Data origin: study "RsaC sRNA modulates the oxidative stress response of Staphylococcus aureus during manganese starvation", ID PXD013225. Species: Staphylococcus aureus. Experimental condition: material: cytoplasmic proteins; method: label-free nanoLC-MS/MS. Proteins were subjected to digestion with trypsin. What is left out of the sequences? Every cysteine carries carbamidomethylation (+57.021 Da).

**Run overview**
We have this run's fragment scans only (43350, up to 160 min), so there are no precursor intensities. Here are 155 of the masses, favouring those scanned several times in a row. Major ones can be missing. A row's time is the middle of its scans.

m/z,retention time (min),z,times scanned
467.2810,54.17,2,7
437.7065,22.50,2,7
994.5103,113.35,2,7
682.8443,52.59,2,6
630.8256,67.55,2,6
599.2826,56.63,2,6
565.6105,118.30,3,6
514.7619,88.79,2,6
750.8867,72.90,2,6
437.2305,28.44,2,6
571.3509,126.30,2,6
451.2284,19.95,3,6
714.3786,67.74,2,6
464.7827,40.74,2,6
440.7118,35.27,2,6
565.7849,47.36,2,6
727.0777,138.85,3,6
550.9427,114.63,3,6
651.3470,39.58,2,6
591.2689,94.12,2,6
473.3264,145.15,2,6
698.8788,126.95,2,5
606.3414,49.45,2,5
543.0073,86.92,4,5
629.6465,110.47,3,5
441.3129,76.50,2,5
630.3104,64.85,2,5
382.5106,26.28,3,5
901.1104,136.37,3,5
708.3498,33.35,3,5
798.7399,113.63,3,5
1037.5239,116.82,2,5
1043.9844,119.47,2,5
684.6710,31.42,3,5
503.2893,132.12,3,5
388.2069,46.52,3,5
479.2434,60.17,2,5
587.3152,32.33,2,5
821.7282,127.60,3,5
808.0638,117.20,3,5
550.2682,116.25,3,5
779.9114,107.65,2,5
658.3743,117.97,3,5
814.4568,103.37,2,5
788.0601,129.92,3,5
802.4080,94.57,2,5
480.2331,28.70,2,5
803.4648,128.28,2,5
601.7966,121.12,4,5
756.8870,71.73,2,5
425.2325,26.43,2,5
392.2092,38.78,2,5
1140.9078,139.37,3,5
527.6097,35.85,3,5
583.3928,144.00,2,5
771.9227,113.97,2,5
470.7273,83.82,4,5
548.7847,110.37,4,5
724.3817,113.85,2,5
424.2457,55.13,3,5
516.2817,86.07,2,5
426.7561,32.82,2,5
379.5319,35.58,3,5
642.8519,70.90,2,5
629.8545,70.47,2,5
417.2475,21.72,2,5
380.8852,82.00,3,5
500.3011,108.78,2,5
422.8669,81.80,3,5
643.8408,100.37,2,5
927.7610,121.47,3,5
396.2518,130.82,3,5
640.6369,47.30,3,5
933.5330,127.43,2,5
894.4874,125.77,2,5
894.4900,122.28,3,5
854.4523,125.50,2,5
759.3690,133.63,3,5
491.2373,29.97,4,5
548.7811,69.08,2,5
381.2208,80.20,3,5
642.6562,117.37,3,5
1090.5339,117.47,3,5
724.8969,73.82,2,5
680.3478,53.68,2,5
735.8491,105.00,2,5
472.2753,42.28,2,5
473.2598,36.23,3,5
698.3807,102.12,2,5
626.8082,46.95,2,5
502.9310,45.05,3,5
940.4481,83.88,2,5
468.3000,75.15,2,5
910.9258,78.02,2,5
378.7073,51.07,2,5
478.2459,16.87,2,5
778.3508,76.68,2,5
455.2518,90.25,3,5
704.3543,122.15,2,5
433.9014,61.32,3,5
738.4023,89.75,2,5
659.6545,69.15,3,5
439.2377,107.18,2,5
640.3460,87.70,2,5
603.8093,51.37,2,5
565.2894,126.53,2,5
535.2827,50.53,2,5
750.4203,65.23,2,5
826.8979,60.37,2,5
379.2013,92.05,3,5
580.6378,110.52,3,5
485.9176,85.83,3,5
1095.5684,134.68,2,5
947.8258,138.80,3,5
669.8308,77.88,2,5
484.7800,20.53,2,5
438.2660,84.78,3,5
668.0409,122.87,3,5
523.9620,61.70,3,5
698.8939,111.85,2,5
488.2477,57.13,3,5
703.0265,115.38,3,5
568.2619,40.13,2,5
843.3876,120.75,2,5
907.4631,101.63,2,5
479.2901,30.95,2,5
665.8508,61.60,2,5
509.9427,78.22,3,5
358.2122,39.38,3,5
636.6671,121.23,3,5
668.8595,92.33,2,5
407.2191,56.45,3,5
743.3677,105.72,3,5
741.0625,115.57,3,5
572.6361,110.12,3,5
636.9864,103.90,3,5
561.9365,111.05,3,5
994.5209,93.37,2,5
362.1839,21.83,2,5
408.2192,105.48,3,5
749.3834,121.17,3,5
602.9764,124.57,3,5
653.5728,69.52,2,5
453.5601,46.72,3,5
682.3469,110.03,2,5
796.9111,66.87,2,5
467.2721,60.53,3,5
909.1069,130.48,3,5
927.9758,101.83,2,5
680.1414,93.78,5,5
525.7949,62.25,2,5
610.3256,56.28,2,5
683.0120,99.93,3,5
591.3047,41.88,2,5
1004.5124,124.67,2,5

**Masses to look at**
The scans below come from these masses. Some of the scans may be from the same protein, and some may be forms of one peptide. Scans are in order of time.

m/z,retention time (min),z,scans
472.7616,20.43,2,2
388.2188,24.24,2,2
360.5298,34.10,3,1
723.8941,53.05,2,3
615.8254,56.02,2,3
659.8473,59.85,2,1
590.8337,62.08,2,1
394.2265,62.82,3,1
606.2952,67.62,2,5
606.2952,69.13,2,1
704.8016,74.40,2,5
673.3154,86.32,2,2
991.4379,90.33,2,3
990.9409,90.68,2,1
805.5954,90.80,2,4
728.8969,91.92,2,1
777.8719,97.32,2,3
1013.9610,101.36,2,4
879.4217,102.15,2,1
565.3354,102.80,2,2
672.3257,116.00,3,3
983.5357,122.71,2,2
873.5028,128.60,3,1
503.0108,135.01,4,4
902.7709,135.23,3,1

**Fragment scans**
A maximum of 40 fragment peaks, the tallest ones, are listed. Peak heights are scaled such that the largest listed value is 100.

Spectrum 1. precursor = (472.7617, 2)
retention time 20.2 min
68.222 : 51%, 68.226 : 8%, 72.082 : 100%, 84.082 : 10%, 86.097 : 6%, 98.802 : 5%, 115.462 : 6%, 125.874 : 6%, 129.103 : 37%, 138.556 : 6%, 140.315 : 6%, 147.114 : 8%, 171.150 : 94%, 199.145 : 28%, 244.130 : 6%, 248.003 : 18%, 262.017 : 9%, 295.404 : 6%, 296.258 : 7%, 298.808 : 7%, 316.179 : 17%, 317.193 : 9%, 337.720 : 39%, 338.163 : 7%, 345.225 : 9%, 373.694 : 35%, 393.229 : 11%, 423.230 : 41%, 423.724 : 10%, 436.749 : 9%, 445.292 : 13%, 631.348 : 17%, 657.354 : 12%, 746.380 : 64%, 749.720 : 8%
Peak identities: y3 = 317.193 | y4 = 445.292 | y6 = 631.348 | y6++ = 316.179 | y7 = 746.380 | y7++ = 373.694 | y8++ = 423.230 | b2 = 199.145 | a2 = 171.150 | int(DK) = 244.130 | V immonium = 72.082 | K-NH3 immonium = 84.082
Leading candidate: VVDADKAAR
Assignment confidence: 99%

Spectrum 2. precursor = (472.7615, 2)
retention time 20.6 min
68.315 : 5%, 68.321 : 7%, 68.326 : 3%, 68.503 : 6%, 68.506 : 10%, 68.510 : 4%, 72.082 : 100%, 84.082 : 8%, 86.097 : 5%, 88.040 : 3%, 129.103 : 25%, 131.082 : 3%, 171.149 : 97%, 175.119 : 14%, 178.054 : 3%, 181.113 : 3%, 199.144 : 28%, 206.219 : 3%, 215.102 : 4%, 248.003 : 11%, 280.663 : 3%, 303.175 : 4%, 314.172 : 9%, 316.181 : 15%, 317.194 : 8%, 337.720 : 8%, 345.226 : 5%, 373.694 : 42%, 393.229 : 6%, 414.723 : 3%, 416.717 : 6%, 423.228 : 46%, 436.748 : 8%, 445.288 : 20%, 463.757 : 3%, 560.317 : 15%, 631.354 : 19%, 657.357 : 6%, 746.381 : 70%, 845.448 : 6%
Same precursor as scan 1 and at about the same time. Recurring here: scan 1's b2, y3, y4, y6, y6++, y7, y7++ and y8++.
Peak identities: y1 = 175.119 | y3 = 317.194 | y4 = 445.288 | y5 = 560.317 | y5++ = 280.663 | y6 = 631.354 | y6++ = 316.181 | y7 = 746.381 | y7++ = 373.694 | y8 = 845.448 | y8++ = 423.228 | b2 = 199.144 | b3 = 314.172 | a2 = 171.149 | parent-H2O++ = 463.757 | int(VD) = 215.102 | V immonium = 72.082 | K-NH3 immonium = 84.082 | D immonium = 88.040
Leading candidate: VVDADKAAR
Assignment confidence: 99%

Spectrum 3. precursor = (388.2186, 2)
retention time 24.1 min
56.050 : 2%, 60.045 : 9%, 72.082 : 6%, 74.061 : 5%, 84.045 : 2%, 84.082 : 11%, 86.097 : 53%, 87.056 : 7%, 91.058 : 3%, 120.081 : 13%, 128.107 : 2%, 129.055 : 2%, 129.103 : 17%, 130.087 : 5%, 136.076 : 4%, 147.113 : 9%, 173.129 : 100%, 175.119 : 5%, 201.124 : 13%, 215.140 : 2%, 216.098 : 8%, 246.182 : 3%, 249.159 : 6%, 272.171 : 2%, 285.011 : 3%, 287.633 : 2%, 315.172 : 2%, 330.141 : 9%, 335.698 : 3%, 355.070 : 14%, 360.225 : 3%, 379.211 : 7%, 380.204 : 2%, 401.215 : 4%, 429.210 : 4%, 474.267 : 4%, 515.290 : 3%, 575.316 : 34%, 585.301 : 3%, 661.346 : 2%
Peak identities: y1 = 147.113 | y2 = 246.182 | y3 = 360.225 | y4 = 474.267 | y5 = 575.316 | b2 = 201.124 | y1-H2O = 129.103 | y1-NH3 = 130.087 | y6-H2O++ = 335.698 | a1 = 60.045 | a2 = 173.129 | parent-H2O++ = 379.211 | int(LT) = 215.140 | int(TN) = 216.098 | int(TNN) = 330.141 | int(TNNV) = 429.210 | V immonium = 72.082 | T immonium = 74.061 | K-NH3 immonium = 84.082 | L/I immonium = 86.097 | N immonium = 87.056
Leading candidate: SLTNNVK
Assignment confidence: 85%

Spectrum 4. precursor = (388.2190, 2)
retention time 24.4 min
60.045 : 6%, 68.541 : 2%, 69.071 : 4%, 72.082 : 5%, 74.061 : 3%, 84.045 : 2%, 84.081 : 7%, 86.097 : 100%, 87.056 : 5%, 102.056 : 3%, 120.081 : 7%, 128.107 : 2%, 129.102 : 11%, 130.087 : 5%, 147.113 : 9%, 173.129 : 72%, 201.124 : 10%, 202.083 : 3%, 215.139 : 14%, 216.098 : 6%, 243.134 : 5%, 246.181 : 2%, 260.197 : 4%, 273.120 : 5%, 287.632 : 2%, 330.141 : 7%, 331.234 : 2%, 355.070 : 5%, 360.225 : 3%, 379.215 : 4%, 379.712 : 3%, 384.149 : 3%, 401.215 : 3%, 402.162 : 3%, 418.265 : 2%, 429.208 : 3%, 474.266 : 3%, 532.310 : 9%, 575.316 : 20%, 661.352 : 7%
Same precursor as scan 3 and at about the same time. Recurring here: scan 3's b2, y1, y2, y3, y4 and y5.
Peak identities: y1 = 147.113 | y2 = 246.181 | y3 = 360.225 | y4 = 474.266 | y5 = 575.316 | b2 = 201.124 | y1-H2O = 129.102 | y1-NH3 = 130.087 | a1 = 60.045 | a2 = 173.129 | parent-H2O++ = 379.215 | int(LT) = 215.139 | int(TN) = 216.098 | int(TNN) = 330.141 | int(TNNV) = 429.208 | V immonium = 72.082 | T immonium = 74.061 | K-NH3 immonium = 84.081 | L/I immonium = 86.097 | N immonium = 87.056
Leading candidate: SLTNNVK
Assignment confidence: 85%

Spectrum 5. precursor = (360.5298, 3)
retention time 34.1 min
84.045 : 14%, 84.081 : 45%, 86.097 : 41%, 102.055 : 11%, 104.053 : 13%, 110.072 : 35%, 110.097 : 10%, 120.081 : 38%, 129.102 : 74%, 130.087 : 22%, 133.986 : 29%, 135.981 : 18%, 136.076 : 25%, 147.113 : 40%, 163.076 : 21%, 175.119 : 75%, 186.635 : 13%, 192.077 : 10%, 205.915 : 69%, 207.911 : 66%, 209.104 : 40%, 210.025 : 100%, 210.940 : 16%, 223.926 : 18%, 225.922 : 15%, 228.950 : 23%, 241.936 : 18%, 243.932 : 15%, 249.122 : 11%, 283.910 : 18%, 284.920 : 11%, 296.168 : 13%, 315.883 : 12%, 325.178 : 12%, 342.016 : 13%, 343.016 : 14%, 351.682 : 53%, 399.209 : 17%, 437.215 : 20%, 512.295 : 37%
Peak identities: -
Leading candidate: unknown

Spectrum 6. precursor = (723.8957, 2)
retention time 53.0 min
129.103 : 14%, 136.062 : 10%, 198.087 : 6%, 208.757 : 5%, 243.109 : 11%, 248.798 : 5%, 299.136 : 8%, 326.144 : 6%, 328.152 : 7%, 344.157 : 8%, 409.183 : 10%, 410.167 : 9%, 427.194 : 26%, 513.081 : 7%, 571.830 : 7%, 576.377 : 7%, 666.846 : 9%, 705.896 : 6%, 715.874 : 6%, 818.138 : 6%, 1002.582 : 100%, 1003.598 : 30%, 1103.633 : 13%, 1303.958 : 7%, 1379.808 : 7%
Peak identities: y5 = 576.377 | y9 = 1002.582 | y10 = 1103.633 | b3 = 243.109 | b4 = 344.157 | y1-H2O = 129.103 | b4-H2O = 326.144 | b5-H2O = 427.194 | int(TPE) = 328.152
Leading candidate: GANTTPETVSLTKK
Assignment confidence: 90%

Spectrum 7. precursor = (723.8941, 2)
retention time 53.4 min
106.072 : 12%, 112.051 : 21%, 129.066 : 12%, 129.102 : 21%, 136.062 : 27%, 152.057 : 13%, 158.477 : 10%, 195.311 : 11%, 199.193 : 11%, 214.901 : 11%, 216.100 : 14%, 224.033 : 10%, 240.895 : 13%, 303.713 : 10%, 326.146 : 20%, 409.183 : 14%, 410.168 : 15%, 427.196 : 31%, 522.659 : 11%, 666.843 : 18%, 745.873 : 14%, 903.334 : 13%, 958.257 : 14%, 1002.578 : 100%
Peak identities: y9 = 1002.578 | b2 = 129.066 | y1-H2O = 129.102 | b4-H2O = 326.146 | b5-H2O = 427.196
Leading candidate: GANTTPETVSLTKK
Assignment confidence: 60%

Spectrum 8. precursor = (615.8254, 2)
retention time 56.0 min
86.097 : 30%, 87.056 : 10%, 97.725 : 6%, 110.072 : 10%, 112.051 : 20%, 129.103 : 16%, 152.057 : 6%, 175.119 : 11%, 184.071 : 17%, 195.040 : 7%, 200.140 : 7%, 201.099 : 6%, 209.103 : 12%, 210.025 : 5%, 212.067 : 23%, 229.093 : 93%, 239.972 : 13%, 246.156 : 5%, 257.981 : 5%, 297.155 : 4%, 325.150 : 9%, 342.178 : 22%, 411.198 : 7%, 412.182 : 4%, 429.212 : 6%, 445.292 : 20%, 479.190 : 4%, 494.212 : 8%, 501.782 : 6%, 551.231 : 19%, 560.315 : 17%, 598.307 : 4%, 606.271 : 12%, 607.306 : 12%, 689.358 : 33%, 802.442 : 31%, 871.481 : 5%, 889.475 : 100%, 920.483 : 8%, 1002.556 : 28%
Peak identities: y1 = 175.119 | y2 = 246.156 | y4 = 445.292 | y5 = 560.315 | y6 = 689.358 | y7 = 802.442 | y8 = 889.475 | y9 = 1002.556 | y9++ = 501.782 | b2 = 229.093 | b3 = 342.178 | b4 = 429.212 | b2-NH3 = 212.067 | b3-NH3 = 325.150 | b4-H2O = 411.198 | b4-NH3 = 412.182 | a1 = 87.056 | a2 = 201.099 | int(AK) = 200.140 | L/I immonium = 86.097
Leading candidate: NNLSLEDAKAR
Assignment confidence: 99%

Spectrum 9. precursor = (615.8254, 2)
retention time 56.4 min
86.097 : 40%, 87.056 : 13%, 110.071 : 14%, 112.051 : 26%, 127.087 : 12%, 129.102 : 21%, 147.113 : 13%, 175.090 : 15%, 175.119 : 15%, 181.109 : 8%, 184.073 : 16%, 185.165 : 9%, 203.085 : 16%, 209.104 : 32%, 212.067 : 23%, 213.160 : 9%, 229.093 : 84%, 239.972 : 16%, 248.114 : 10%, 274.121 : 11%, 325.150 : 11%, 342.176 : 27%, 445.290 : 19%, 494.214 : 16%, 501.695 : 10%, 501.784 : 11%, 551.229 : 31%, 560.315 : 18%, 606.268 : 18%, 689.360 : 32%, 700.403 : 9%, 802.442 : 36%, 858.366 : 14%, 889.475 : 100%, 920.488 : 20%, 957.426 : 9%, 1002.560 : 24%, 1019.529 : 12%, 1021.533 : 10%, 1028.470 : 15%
Same precursor as scan 8 and at about the same time. The peaks in common include that scan's y1, y4, y5, y6, y7, y8, y9 and y9++.
Peak identities: y1 = 175.119 | y4 = 445.290 | y5 = 560.315 | y6 = 689.360 | y7 = 802.442 | y8 = 889.475 | y9 = 1002.560 | y9++ = 501.784 | b2 = 229.093 | b3 = 342.176 | b2-NH3 = 212.067 | b3-NH3 = 325.150 | a1 = 87.056 | L/I immonium = 86.097
Leading candidate: NNLSLEDAKAR
Assignment confidence: 99%

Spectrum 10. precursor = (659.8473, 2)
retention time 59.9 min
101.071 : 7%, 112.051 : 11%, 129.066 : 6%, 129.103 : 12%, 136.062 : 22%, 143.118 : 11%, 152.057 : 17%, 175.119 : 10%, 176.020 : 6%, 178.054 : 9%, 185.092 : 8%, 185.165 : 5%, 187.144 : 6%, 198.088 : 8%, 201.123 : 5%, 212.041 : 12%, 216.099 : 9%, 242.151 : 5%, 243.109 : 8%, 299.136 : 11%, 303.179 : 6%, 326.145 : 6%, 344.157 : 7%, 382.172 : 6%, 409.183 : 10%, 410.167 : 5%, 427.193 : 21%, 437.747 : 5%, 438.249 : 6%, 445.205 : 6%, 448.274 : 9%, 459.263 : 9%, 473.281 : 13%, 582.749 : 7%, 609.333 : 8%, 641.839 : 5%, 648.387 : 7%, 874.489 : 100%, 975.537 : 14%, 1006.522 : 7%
Compared with scan 6, this peptide measures about 128.10 Da lighter. Shared peaks include scan 6's b3 and b4. Moved by the same mass: scan 6's y5 to 448.274 (y4 here), y9 to 874.489 (y8 here), y10 to 975.537 (y9 here).
Peak identities: y4 = 448.274 | y6 = 648.387 | y8 = 874.489 | y8++ = 437.747 | y9 = 975.537 | b2 = 129.066 | b3 = 243.109 | b4 = 344.157 | b5 = 445.205 | y1-H2O = 129.103 | b4-H2O = 326.145 | b5-H2O = 427.193 | a2 = 101.071 | int(NT-H2O) = 198.088 | int(TV) = 201.123 | int(NT) = 216.099
Leading candidate: GANTTPETVSLTK
Assignment confidence: 99%

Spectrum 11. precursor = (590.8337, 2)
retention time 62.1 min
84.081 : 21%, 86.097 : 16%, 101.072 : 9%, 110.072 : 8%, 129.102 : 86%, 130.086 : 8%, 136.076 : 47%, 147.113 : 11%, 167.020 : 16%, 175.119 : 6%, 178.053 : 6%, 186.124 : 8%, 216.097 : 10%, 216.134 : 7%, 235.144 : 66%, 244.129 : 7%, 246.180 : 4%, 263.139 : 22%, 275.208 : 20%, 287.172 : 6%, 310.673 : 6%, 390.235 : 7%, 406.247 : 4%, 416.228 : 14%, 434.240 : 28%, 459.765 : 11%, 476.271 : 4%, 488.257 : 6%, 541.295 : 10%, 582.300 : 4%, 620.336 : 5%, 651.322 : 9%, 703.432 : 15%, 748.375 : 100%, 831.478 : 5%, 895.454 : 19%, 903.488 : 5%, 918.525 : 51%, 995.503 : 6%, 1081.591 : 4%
Peak identities: y1 = 147.113 | y2 = 275.208 | y3 = 390.235 | y6 = 703.432 | y8 = 918.525 | y8++ = 459.765 | y9 = 1081.591 | y9++ = 541.295 | b2 = 263.139 | y1-H2O = 129.102 | y1-NH3 = 130.086 | a2 = 235.144 | int(SQ) = 216.097 | int(DK-CO) = 216.134 | int(DK) = 244.129 | K-NH3 immonium = 84.081 | L/I immonium = 86.097 | Q immonium = 101.072 | Y immonium = 136.076
Leading candidate: VYSQISIDKK
Assignment confidence: 99%
Looks chimeric with: ASKFPYAANGR (2+, m/z 591.31): y1 = 175.119 | b3 = 287.172 | b4 = 434.240 | y5 = 488.257 | y6 = 651.322 | y7 = 748.375

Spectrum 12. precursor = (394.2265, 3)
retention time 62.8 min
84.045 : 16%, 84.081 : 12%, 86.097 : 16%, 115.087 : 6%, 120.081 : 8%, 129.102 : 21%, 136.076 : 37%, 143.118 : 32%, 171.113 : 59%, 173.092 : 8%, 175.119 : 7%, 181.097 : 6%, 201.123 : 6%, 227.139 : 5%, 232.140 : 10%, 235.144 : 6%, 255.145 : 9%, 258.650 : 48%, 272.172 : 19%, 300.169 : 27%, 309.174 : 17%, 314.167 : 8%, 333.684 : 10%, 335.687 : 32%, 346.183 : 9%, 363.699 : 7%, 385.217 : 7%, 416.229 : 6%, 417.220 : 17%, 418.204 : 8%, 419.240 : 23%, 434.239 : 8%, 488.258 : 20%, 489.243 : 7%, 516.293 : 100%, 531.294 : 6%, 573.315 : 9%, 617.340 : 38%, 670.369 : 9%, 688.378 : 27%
Peak identities: y1-H2O = 129.102 | b5-H2O = 573.315 | a2 = 235.144 | Q-NH3 immonium = 84.045 | K-NH3 immonium = 84.081 | L/I immonium = 86.097 | Y immonium = 136.076
Leading candidate: VYSQISIDKK
Assignment confidence: 60%
Looks chimeric with: VATPFPR (2+, m/z 394.23): b2 = 171.113 | y1 = 175.119 | y2 = 272.172 | y3 = 419.240 | y4 = 516.293 | y5 = 617.340 | y6 = 688.378

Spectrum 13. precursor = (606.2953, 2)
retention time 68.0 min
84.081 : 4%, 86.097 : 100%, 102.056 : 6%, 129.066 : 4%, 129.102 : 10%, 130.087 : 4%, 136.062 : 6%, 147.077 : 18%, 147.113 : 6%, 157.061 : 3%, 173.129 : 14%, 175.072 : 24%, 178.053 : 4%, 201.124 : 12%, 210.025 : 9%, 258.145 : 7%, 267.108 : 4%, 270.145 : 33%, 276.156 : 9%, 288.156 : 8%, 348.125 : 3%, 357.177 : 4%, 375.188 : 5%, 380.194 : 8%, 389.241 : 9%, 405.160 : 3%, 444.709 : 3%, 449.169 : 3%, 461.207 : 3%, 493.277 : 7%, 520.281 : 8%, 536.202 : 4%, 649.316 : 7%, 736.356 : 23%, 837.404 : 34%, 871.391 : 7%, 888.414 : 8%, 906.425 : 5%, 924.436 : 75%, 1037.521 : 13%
Peak identities: y1 = 147.113 | y2 = 276.156 | y3 = 389.241 | y4 = 520.281 | y6 = 736.356 | y7 = 837.404 | y8 = 924.436 | y9 = 1037.521 | b2 = 175.072 | b3 = 288.156 | b4 = 375.188 | y1-H2O = 129.102 | y1-NH3 = 130.087 | y2-H2O = 258.145 | y8-H2O = 906.425 | b2-H2O = 157.061 | b3-H2O = 270.145 | b4-H2O = 357.177 | a2 = 147.077 | int(SL-CO) = 173.129 | int(SL) = 201.124 | int(SEM) = 348.125 | int(STSE) = 405.160 | int(TSEM) = 449.169 | int(SEMI) = 461.207 | K-NH3 immonium = 84.081 | L/I immonium = 86.097 | E immonium = 102.056
Leading candidate: SSLSTSEMIEK
Assignment confidence: 99%

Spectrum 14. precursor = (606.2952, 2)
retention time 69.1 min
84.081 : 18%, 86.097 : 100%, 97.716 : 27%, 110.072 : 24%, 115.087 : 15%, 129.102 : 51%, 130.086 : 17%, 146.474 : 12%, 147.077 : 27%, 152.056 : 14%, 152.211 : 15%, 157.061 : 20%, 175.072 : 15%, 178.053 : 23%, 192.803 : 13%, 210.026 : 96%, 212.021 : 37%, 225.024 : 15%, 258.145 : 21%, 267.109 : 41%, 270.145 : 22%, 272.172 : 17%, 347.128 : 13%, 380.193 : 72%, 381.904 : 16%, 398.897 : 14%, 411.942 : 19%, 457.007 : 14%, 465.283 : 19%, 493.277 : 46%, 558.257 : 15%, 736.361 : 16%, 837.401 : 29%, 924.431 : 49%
Same precursor as scan 13. Shared peaks include scan 13's b2, y6, y7 and y8.
Peak identities: y6 = 736.361 | y7 = 837.401 | y8 = 924.431 | b2 = 175.072 | y1-H2O = 129.102 | y1-NH3 = 130.086 | y2-H2O = 258.145 | b2-H2O = 157.061 | b3-H2O = 270.145 | a2 = 147.077 | K-NH3 immonium = 84.081 | L/I immonium = 86.097
Leading candidate: SSLSTSEMIEK
Assignment confidence: 90%

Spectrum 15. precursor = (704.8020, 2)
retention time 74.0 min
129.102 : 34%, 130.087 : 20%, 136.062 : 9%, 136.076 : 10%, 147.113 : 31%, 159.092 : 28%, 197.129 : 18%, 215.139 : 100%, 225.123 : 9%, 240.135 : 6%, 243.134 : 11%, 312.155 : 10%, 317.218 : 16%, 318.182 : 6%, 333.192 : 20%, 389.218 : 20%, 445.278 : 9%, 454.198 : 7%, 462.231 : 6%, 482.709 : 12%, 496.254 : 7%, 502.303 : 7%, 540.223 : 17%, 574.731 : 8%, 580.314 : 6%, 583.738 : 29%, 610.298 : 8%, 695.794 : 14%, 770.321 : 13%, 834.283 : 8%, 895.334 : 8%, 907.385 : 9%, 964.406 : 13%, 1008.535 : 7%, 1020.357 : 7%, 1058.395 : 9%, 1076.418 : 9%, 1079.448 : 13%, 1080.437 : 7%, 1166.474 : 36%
Peak identities: y1 = 147.113 | y2 = 333.192 | y3 = 496.254 | y4 = 610.298 | y5 = 770.321 | y6 = 907.385 | y6++ = 454.198 | y7 = 964.406 | y7++ = 482.709 | y8 = 1079.448 | y8++ = 540.223 | y9 = 1166.474 | y9++ = 583.738 | b2 = 243.134 | b9 = 1076.418 | y1-H2O = 129.102 | y1-NH3 = 130.087 | y9-H2O++ = 574.731 | b2-H2O = 225.123 | b3-H2O = 312.155 | b8-H2O = 895.334 | b9-H2O = 1058.395 | a2 = 215.139 | parent-H2O++ = 695.794 | Y immonium = 136.076 | W immonium = 159.092
Leading candidate: EISN[Deamidated]GHCNYWK
Assignment confidence: 99%

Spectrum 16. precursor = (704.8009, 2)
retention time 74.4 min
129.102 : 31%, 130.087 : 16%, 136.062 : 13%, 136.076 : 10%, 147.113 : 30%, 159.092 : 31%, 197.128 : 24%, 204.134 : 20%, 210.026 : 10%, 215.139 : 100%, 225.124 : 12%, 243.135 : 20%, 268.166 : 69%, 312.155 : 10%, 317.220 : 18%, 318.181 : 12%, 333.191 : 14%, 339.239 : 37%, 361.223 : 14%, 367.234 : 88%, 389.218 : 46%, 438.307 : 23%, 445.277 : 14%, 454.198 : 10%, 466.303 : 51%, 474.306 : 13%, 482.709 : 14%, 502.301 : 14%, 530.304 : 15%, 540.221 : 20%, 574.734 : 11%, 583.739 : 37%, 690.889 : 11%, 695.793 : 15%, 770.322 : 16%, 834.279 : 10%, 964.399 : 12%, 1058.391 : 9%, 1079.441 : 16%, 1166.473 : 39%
The same precursor as scan 15 and at about the same time. Recurring here: scan 15's y5, y6++, y7, y7++, y8, y8++, y9 and y9++.
Peak identities: y1 = 147.113 | y2 = 333.191 | y5 = 770.322 | y6++ = 454.198 | y7 = 964.399 | y7++ = 482.709 | y8 = 1079.441 | y8++ = 540.221 | y9 = 1166.473 | y9++ = 583.739 | b2 = 243.135 | y1-H2O = 129.102 | y1-NH3 = 130.087 | y9-H2O++ = 574.734 | b2-H2O = 225.124 | b3-H2O = 312.155 | b9-H2O = 1058.391 | a2 = 215.139 | parent-H2O++ = 695.793 | Y immonium = 136.076 | W immonium = 159.092
Leading candidate: EISN[Deamidated]GHCNYWK
Assignment confidence: 99%

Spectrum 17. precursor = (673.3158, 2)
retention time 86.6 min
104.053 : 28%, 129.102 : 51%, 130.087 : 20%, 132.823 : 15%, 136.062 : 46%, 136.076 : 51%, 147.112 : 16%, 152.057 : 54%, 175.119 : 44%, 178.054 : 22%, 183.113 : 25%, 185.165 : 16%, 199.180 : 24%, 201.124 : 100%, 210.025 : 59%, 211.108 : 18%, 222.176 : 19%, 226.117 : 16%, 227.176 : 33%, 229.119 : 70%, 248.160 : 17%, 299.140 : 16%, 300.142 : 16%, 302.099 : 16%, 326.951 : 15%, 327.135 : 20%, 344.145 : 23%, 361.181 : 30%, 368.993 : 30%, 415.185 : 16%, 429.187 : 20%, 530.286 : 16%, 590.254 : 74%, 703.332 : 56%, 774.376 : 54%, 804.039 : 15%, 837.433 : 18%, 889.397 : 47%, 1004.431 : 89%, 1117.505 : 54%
Peak identities: y1 = 175.119 | y3 = 361.181 | y5 = 590.254 | y6 = 703.332 | y7 = 774.376 | y8 = 889.397 | y9 = 1004.431 | y10 = 1117.505 | b2 = 229.119 | b2-H2O = 211.108 | a2 = 201.124 | int(DDA) = 302.099 | int(IDD) = 344.145 | int(IDDA) = 415.185
Leading candidate: EVIDDAINDADR
Assignment confidence: 99%

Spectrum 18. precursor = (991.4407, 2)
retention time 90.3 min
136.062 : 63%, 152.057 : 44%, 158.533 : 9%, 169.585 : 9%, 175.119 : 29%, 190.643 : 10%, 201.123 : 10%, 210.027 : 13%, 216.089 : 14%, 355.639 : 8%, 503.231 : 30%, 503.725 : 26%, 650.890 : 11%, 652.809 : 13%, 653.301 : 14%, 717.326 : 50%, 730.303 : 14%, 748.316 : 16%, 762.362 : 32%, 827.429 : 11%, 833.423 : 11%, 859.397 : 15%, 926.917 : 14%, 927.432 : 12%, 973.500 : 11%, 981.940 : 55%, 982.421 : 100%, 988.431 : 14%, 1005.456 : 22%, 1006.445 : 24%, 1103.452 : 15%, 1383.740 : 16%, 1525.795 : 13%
Peak identities: y1 = 175.119 | y6 = 762.362 | y8 = 1005.456 | y8++ = 503.231 | y11++ = 652.809 | y12++ = 717.326 | b7 = 748.316 | y8-NH3 = 988.431 | y9-NH3 = 1103.452 | b7-H2O = 730.303 | a2 = 201.123 | parent-H2O++ = 981.940 | parent-NH3++ = 982.421
Leading candidate: EVFGDEAIDENGEMNRR via the M+1 peak
Assignment confidence: 90%

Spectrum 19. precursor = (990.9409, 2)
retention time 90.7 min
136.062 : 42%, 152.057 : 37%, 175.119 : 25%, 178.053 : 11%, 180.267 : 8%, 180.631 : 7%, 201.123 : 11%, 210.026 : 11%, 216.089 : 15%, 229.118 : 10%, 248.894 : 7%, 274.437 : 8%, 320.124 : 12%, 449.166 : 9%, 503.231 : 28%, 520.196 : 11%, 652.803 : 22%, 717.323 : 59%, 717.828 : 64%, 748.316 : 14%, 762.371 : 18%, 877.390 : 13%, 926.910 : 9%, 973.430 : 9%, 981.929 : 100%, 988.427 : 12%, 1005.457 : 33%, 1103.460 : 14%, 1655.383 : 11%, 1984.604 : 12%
Peak identities: y1 = 175.119 | y6 = 762.371 | y8 = 1005.457 | y8++ = 503.231 | y11++ = 652.803 | y12++ = 717.323 | b2 = 229.118 | b7 = 748.316 | y8-NH3 = 988.427 | y9-NH3 = 1103.460 | a2 = 201.123 | parent-H2O++ = 981.929 | int(FGD) = 320.124 | int(FGDE) = 449.166 | y12++ isotope = 717.828
Leading candidate: EVFGDEAIDENGEMNRR
Assignment confidence: 90%

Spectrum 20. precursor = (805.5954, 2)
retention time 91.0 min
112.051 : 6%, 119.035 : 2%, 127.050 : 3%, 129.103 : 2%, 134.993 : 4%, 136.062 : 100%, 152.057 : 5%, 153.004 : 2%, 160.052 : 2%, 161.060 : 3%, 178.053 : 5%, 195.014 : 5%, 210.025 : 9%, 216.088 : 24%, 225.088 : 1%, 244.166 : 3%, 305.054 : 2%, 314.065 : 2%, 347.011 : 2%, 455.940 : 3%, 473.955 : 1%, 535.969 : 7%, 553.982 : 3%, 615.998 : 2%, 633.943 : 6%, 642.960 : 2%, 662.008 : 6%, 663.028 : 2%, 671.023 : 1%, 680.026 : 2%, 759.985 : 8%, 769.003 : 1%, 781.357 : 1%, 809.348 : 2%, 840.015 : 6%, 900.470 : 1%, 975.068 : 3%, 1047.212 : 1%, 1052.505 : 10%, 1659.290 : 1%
Peak identities: -
Leading candidate: no confident match

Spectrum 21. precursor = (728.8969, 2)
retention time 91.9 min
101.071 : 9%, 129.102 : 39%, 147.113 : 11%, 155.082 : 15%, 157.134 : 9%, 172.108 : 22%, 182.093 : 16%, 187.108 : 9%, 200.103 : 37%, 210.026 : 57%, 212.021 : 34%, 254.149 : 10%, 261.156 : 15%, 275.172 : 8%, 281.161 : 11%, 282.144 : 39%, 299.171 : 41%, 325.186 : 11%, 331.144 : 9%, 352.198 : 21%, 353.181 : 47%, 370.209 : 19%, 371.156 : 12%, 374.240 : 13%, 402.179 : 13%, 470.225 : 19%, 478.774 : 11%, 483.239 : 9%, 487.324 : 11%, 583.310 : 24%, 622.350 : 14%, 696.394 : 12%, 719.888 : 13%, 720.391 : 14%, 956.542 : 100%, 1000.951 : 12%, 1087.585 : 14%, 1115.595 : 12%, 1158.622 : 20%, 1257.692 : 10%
Peak identities: y1 = 147.113 | y2 = 261.156 | y3 = 374.240 | y4 = 487.324 | y9 = 956.542 | y9++ = 478.774 | y10 = 1087.585 | y11 = 1158.622 | y12 = 1257.692 | b2 = 200.103 | b3 = 299.171 | b4 = 370.209 | y1-H2O = 129.102 | b2-H2O = 182.093 | b3-H2O = 281.161 | b3-NH3 = 282.144 | b4-H2O = 352.198 | b4-NH3 = 353.181 | b5-H2O = 483.239 | a1 = 101.071 | a2 = 172.108 | parent-H2O++ = 719.888 | int(PASD) = 371.156 | int(PASDV) = 470.225 | int(PASDVI) = 583.310 | parent-H2O++ isotope = 720.391
Leading candidate: QAVAMPASDVIINK
Assignment confidence: 99%

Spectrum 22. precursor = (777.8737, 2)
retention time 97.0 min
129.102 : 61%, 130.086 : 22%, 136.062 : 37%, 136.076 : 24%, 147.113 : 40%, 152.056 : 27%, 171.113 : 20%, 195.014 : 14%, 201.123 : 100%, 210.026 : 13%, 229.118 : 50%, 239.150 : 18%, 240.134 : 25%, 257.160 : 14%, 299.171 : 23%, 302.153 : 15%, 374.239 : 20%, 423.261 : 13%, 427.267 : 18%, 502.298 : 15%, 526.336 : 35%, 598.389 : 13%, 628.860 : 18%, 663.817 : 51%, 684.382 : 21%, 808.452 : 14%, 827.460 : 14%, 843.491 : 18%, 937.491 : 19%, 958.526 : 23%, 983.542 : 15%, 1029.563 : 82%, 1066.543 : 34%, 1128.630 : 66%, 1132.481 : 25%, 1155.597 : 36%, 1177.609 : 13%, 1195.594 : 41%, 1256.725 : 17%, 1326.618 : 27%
Peak identities: y1 = 147.113 | y3 = 423.261 | y6 = 808.452 | y7 = 937.491 | y8 = 1066.543 | y9 = 1195.594 | y10 = 1326.618 | y10++ = 663.817 | b2 = 229.118 | b9 = 1132.481 | y1-H2O = 129.102 | y1-NH3 = 130.086 | a2 = 201.123 | Y immonium = 136.076
Leading candidate: DIMEEEKQEYLK
Assignment confidence: 99%
Looks chimeric with: VAQKVADELVQAGVK (2+, m/z 777.95): b2 = 171.113 | b3 = 299.171 | y4 = 374.239 | b4 = 427.267 | y5 = 502.298 | b5 = 526.336 | y8 = 843.491 | y9 = 958.526 | y10 = 1029.563 | y11 = 1128.630 | y12 = 1256.725

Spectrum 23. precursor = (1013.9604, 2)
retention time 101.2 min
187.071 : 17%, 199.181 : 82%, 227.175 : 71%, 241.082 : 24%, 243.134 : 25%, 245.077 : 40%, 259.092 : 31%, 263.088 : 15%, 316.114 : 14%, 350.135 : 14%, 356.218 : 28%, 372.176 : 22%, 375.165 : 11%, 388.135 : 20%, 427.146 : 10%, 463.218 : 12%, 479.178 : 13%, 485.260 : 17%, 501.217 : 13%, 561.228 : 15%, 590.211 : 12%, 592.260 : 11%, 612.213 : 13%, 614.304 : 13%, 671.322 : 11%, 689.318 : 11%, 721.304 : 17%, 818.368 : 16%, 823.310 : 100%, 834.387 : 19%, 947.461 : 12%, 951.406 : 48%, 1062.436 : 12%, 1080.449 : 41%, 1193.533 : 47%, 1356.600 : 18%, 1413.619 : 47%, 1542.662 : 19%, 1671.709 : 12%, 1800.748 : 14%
Peak identities: y2 = 263.088 | y5 = 612.213 | y7 = 823.310 | y8 = 951.406 | y9 = 1080.449 | y10 = 1193.533 | y11 = 1356.600 | y12 = 1413.619 | y13 = 1542.662 | y14 = 1671.709 | y15 = 1800.748 | b2 = 227.175 | b3 = 356.218 | b4 = 485.260 | b5 = 614.304 | b6 = 671.322 | b7 = 834.387 | y2-H2O = 245.077 | y9-H2O = 1062.436 | a2 = 199.181 | int(EG) = 187.071 | int(EE-H2O) = 241.082 | int(LE) = 243.134 | int(EE) = 259.092 | int(EEG) = 316.114 | int(EGY) = 350.135 | int(LEE) = 372.176 | int(PNY) = 375.165 | int(EEE) = 388.135 | int(EGYI) = 463.218 | int(EEGY) = 479.178 | int(LEEE) = 501.217 | int(PNYGE) = 561.228
Leading candidate: LLEEEGYIEKPNYGEED
Assignment confidence: 99%

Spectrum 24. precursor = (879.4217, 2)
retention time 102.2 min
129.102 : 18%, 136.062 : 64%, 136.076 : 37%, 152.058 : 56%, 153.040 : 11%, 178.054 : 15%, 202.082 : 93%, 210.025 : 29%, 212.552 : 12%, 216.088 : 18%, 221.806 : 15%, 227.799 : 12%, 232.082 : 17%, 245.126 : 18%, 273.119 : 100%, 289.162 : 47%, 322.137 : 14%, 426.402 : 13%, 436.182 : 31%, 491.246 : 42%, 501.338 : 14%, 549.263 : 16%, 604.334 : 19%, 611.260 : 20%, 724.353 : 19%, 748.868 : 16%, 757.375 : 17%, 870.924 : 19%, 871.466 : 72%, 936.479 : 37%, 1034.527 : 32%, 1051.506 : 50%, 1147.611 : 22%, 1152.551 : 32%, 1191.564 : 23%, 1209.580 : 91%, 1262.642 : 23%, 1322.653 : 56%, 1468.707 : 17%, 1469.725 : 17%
Peak identities: y4 = 491.246 | y5 = 604.334 | y8 = 936.479 | y9 = 1051.506 | y10 = 1152.551 | y11 = 1209.580 | y12 = 1322.653 | b2 = 202.082 | b3 = 273.119 | b4 = 436.182 | b5 = 549.263 | y1-H2O = 129.102 | y11-H2O = 1191.564 | y13-NH3 = 1468.707 | a3 = 245.126 | int(SAY) = 322.137 | Y immonium = 136.076
Leading candidate: NSAYLGTN[Deamidated]GFQINETK
Assignment confidence: 99%

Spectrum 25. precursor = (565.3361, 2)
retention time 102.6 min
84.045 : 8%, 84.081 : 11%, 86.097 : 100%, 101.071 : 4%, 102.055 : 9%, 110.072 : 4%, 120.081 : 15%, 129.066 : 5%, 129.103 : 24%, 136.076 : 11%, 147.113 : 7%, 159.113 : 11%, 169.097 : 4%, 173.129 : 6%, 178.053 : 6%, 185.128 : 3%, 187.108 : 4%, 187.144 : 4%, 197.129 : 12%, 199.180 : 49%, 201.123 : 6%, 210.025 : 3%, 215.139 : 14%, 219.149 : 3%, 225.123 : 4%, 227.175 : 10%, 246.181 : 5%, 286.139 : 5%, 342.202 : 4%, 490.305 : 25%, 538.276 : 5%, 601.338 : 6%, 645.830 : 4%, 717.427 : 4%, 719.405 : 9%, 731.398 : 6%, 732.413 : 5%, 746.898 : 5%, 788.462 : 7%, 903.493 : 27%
Peak identities: y1 = 147.113 | y2 = 246.181 | y4 = 490.305 | y6 = 717.427 | y7 = 788.462 | y8 = 903.493 | b2 = 227.175 | b3 = 342.202 | y1-H2O = 129.103 | y5-NH3 = 601.338 | b7-H2O = 719.405 | a2 = 199.180 | int(DAV) = 286.139 | Q-NH3 immonium = 84.045 | K-NH3 immonium = 84.081 | L/I immonium = 86.097 | Q immonium = 101.071 | F immonium = 120.081
Leading candidate: LIDAVQPFVK
Assignment confidence: 99%

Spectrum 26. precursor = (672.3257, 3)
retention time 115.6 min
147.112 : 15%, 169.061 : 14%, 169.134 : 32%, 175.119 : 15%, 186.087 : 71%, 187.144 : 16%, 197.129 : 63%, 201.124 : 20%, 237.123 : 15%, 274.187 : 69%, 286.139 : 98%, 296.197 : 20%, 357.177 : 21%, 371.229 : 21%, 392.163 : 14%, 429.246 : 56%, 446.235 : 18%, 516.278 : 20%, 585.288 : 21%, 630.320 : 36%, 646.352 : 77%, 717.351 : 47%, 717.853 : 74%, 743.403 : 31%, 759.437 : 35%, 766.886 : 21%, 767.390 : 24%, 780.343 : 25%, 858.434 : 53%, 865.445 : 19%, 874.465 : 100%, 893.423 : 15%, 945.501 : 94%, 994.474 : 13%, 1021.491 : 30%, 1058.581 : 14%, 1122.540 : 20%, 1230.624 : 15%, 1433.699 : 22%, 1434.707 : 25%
Peak identities: y1 = 147.112 | y4 = 429.246 | y5 = 516.278 | y6 = 630.320 | y7 = 743.403 | y8 = 858.434 | y9 = 1021.491 | y10 = 1122.540 | b6 = 780.343 | b7 = 893.423 | b8 = 994.474 | int(PYM) = 392.163
Leading candidate: MEKPYMLTYDLNSPGQK
Assignment confidence: 99%

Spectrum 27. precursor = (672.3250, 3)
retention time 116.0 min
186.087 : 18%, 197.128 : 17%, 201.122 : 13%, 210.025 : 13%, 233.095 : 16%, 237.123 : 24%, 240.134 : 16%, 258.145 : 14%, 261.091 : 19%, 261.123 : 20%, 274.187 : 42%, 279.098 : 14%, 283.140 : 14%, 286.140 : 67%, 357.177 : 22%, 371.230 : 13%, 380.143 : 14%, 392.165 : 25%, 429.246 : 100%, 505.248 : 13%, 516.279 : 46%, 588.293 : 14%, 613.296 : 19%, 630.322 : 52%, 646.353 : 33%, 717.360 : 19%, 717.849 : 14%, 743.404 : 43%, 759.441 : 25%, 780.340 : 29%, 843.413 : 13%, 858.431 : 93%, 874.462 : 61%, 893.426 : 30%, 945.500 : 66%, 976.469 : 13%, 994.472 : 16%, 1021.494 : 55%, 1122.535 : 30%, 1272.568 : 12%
The same precursor as scan 26 and at about the same time. Shared peaks include that scan's b8, y4, y5, y6, y7, y8, y9 and y10.
Peak identities: y4 = 429.246 | y5 = 516.279 | y6 = 630.322 | y7 = 743.404 | y8 = 858.431 | y9 = 1021.494 | y10 = 1122.535 | b2 = 261.091 | b6 = 780.340 | b7 = 893.426 | b8 = 994.472 | b10 = 1272.568 | y2-NH3 = 258.145 | y6-NH3 = 613.296 | b8-H2O = 976.469 | a2 = 233.095 | int(GQ) = 186.087 | int(PY) = 261.123 | int(YD) = 279.098 | int(PGQ) = 283.140 | int(TYD) = 380.143 | int(PYM) = 392.165 | int(PYML) = 505.248
Leading candidate: MEKPYMLTYDLNSPGQK
Assignment confidence: 99%

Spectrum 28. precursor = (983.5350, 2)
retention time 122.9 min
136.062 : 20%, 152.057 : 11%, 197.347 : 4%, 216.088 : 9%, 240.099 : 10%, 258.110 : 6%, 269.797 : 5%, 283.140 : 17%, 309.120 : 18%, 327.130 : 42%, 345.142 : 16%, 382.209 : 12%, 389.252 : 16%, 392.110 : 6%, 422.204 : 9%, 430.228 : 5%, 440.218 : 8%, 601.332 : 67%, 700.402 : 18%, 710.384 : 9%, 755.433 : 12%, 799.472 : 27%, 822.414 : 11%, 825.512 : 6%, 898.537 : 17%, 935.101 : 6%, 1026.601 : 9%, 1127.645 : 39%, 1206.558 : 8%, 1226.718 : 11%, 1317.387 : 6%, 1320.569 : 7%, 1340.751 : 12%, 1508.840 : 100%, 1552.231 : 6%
Peak identities: y3 = 389.252 | y5 = 601.332 | y6 = 700.402 | y7 = 799.472 | y8 = 898.537 | y9 = 1026.601 | y10 = 1127.645 | y11 = 1226.718 | y12 = 1340.751 | y14 = 1508.840 | b2 = 258.110 | b3 = 345.142 | b2-H2O = 240.099 | b3-H2O = 327.130 | b4-H2O = 440.218 | int(PAN) = 283.140 | int(PANV) = 382.209
Leading candidate: EQSLPANVTQVVVPDTLR
Assignment confidence: 99%

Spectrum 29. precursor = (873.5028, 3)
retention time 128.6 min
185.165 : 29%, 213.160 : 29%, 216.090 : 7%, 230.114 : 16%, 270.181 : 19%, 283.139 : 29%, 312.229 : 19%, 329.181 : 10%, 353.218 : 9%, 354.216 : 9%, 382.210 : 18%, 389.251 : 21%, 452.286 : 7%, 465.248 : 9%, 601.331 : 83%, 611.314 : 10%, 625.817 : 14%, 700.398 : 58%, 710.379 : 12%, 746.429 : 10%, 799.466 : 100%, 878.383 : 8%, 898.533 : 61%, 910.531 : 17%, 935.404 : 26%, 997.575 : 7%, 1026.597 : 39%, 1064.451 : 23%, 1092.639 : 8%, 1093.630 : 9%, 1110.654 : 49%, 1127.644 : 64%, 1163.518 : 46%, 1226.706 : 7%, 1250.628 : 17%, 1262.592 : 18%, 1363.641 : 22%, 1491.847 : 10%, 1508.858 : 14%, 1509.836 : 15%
Relative to scan 28, the neutral mass is about 652.43 Da heavier. The peaks in common include scan 28's y5, y6, y7, y8, y9, y10, y11 and y14. Shifted by that mass: that scan's b2 to 910.531 (b8 here), b3 to 997.575 (b9 here).
Peak identities: y3 = 389.251 | y5 = 601.331 | y6 = 700.398 | y7 = 799.466 | y8 = 898.533 | y9 = 1026.597 | y10 = 1127.644 | y11 = 1226.706 | y14 = 1508.858 | b2 = 213.160 | b3 = 312.229 | b8 = 910.531 | b9 = 997.575 | b10 = 1110.654 | b14 = 1491.847 | b14++ = 746.429 | b10-H2O = 1092.639 | b10-NH3 = 1093.630 | a2 = 185.165 | int(TQ) = 230.114 | int(PAN) = 283.139 | int(QSL) = 329.181 | int(PANV) = 382.210 | int(PANVTQ) = 611.314
Leading candidate: LVVVNKEQSLPANVTQVVVPDTLR
Assignment confidence: 99%

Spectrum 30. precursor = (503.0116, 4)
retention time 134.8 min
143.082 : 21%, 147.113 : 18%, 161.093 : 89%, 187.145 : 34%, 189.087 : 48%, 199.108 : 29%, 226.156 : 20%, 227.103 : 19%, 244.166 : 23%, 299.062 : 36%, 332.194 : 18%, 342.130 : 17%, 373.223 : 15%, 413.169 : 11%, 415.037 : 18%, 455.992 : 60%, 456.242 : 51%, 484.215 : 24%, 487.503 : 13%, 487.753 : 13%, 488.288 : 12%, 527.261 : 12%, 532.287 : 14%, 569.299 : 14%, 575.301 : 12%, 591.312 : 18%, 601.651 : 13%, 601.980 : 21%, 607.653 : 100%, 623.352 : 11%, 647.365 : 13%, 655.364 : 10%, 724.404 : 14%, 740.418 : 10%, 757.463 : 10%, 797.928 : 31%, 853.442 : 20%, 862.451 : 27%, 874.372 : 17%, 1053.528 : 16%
Peak identities: -
Leading candidate: unidentified

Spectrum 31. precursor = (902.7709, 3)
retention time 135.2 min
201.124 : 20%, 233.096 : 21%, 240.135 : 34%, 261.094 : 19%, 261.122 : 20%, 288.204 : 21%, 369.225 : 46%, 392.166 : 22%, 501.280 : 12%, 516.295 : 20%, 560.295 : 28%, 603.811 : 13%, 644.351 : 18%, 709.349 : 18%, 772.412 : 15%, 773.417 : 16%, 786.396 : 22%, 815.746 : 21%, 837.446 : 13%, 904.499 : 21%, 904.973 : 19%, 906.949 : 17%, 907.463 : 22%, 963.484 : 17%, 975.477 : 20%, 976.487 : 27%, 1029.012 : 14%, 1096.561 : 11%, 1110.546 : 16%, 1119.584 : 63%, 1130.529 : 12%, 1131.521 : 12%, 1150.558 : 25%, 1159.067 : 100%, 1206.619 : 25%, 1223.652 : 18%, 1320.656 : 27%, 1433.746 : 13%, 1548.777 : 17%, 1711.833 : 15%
Peak identities: y2 = 288.204 | y5 = 709.349 | y6 = 837.446 | y9 = 1119.584 | y9++ = 560.295 | y10 = 1206.619 | y10++ = 603.811 | y11 = 1320.656 | y12 = 1433.746 | y13 = 1548.777 | y14 = 1711.833 | y15++ = 906.949 | y16++ = 963.484 | y17++ = 1029.012 | y18++ = 1110.546 | y19++ = 1159.067 | y20+++ = 815.746 | b2 = 261.094 | y19-NH3++ = 1150.558 | a2 = 233.096 | int(PY) = 261.122 | int(PYM) = 392.166
Leading candidate: MEKPYMLTYDLNSPGQKYEELR via the M+1 peak
Assignment confidence: 99%

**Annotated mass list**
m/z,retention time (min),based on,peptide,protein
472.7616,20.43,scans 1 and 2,VVDADKAAR,coaE
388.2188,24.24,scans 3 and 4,SLTNNVK,-
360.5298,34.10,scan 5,unlabelled,-
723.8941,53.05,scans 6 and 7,GANTTPETVSLTKK,murE
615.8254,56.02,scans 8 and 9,NNLSLEDAKAR,coaE
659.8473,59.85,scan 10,GANTTPETVSLTK,murE
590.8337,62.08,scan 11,VYSQISIDKK,coaE
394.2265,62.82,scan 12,VYSQISIDKK (uncertain),"coaE, if the peptide is right"
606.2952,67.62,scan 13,SSLSTSEMIEK,Uncharacterized protein (A0A380D0C5)
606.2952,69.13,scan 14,SSLSTSEMIEK,Uncharacterized protein (A0A380D0C5)
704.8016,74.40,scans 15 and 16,EISN[Deamidated]GHCNYWK,Uncharacterized protein (A0A380D0C5)
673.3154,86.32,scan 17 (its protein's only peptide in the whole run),EVIDDAINDADR,Acetyltransferase family protein (A0A0U1MQZ8) (rests on one peptide)
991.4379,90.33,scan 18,EVFGDEAIDENGEMNRR via the M+1 peak,coaE
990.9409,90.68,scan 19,EVFGDEAIDENGEMNRR,coaE
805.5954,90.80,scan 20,unlabelled,-
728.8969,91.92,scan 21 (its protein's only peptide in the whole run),QAVAMPASDVIINK,Inosine/uridine-preferring nucleoside hydrolase domain-containing protein (A0A5S9EUE2) (rests on one peptide)
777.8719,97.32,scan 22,DIMEEEKQEYLK,coaE
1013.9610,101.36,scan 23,LLEEEGYIEKPNYGEED,coaE
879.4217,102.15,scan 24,NSAYLGTN[Deamidated]GFQINETK,murE
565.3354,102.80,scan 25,LIDAVQPFVK,murE
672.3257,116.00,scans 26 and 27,MEKPYMLTYDLNSPGQK,Uncharacterized protein (A0A380D0C5)
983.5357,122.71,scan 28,EQSLPANVTQVVVPDTLR,murE
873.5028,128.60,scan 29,LVVVNKEQSLPANVTQVVVPDTLR,murE
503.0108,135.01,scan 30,unlabelled,-
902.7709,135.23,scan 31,MEKPYMLTYDLNSPGQKYEELR via the M+1 peak,Uncharacterized protein (A0A380D0C5)

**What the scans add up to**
- Scans 1, 2, 8, 9, 11, 18, 19, 22 and 23: 6 peptides of Dephospho-CoA kinase (coaE, P63830). These scans cover residues 29-37, 52-68, 94-105, 147-167 and 191-207 of its 207 residues. Scan 12 may belong here too.
- Scans 6, 10, 24, 25, 28 and 29: 6 peptides of UDP-N-acetylmuramoyl-L-alanyl-D-glutamate--L-lysine ligase (murE, P65479). These scans cover residues 63-86, 131-146, 149-162 and 361-370 of its 494 residues. Scan 7 may belong here too.
- Scans 13, 14, 15, 16, 26, 27 and 31: 4 peptides of Uncharacterized protein (DQU50_06645, A0A380D0C5). These scans cover residues 1-22, 28-38 and 45-55 of its 93 residues.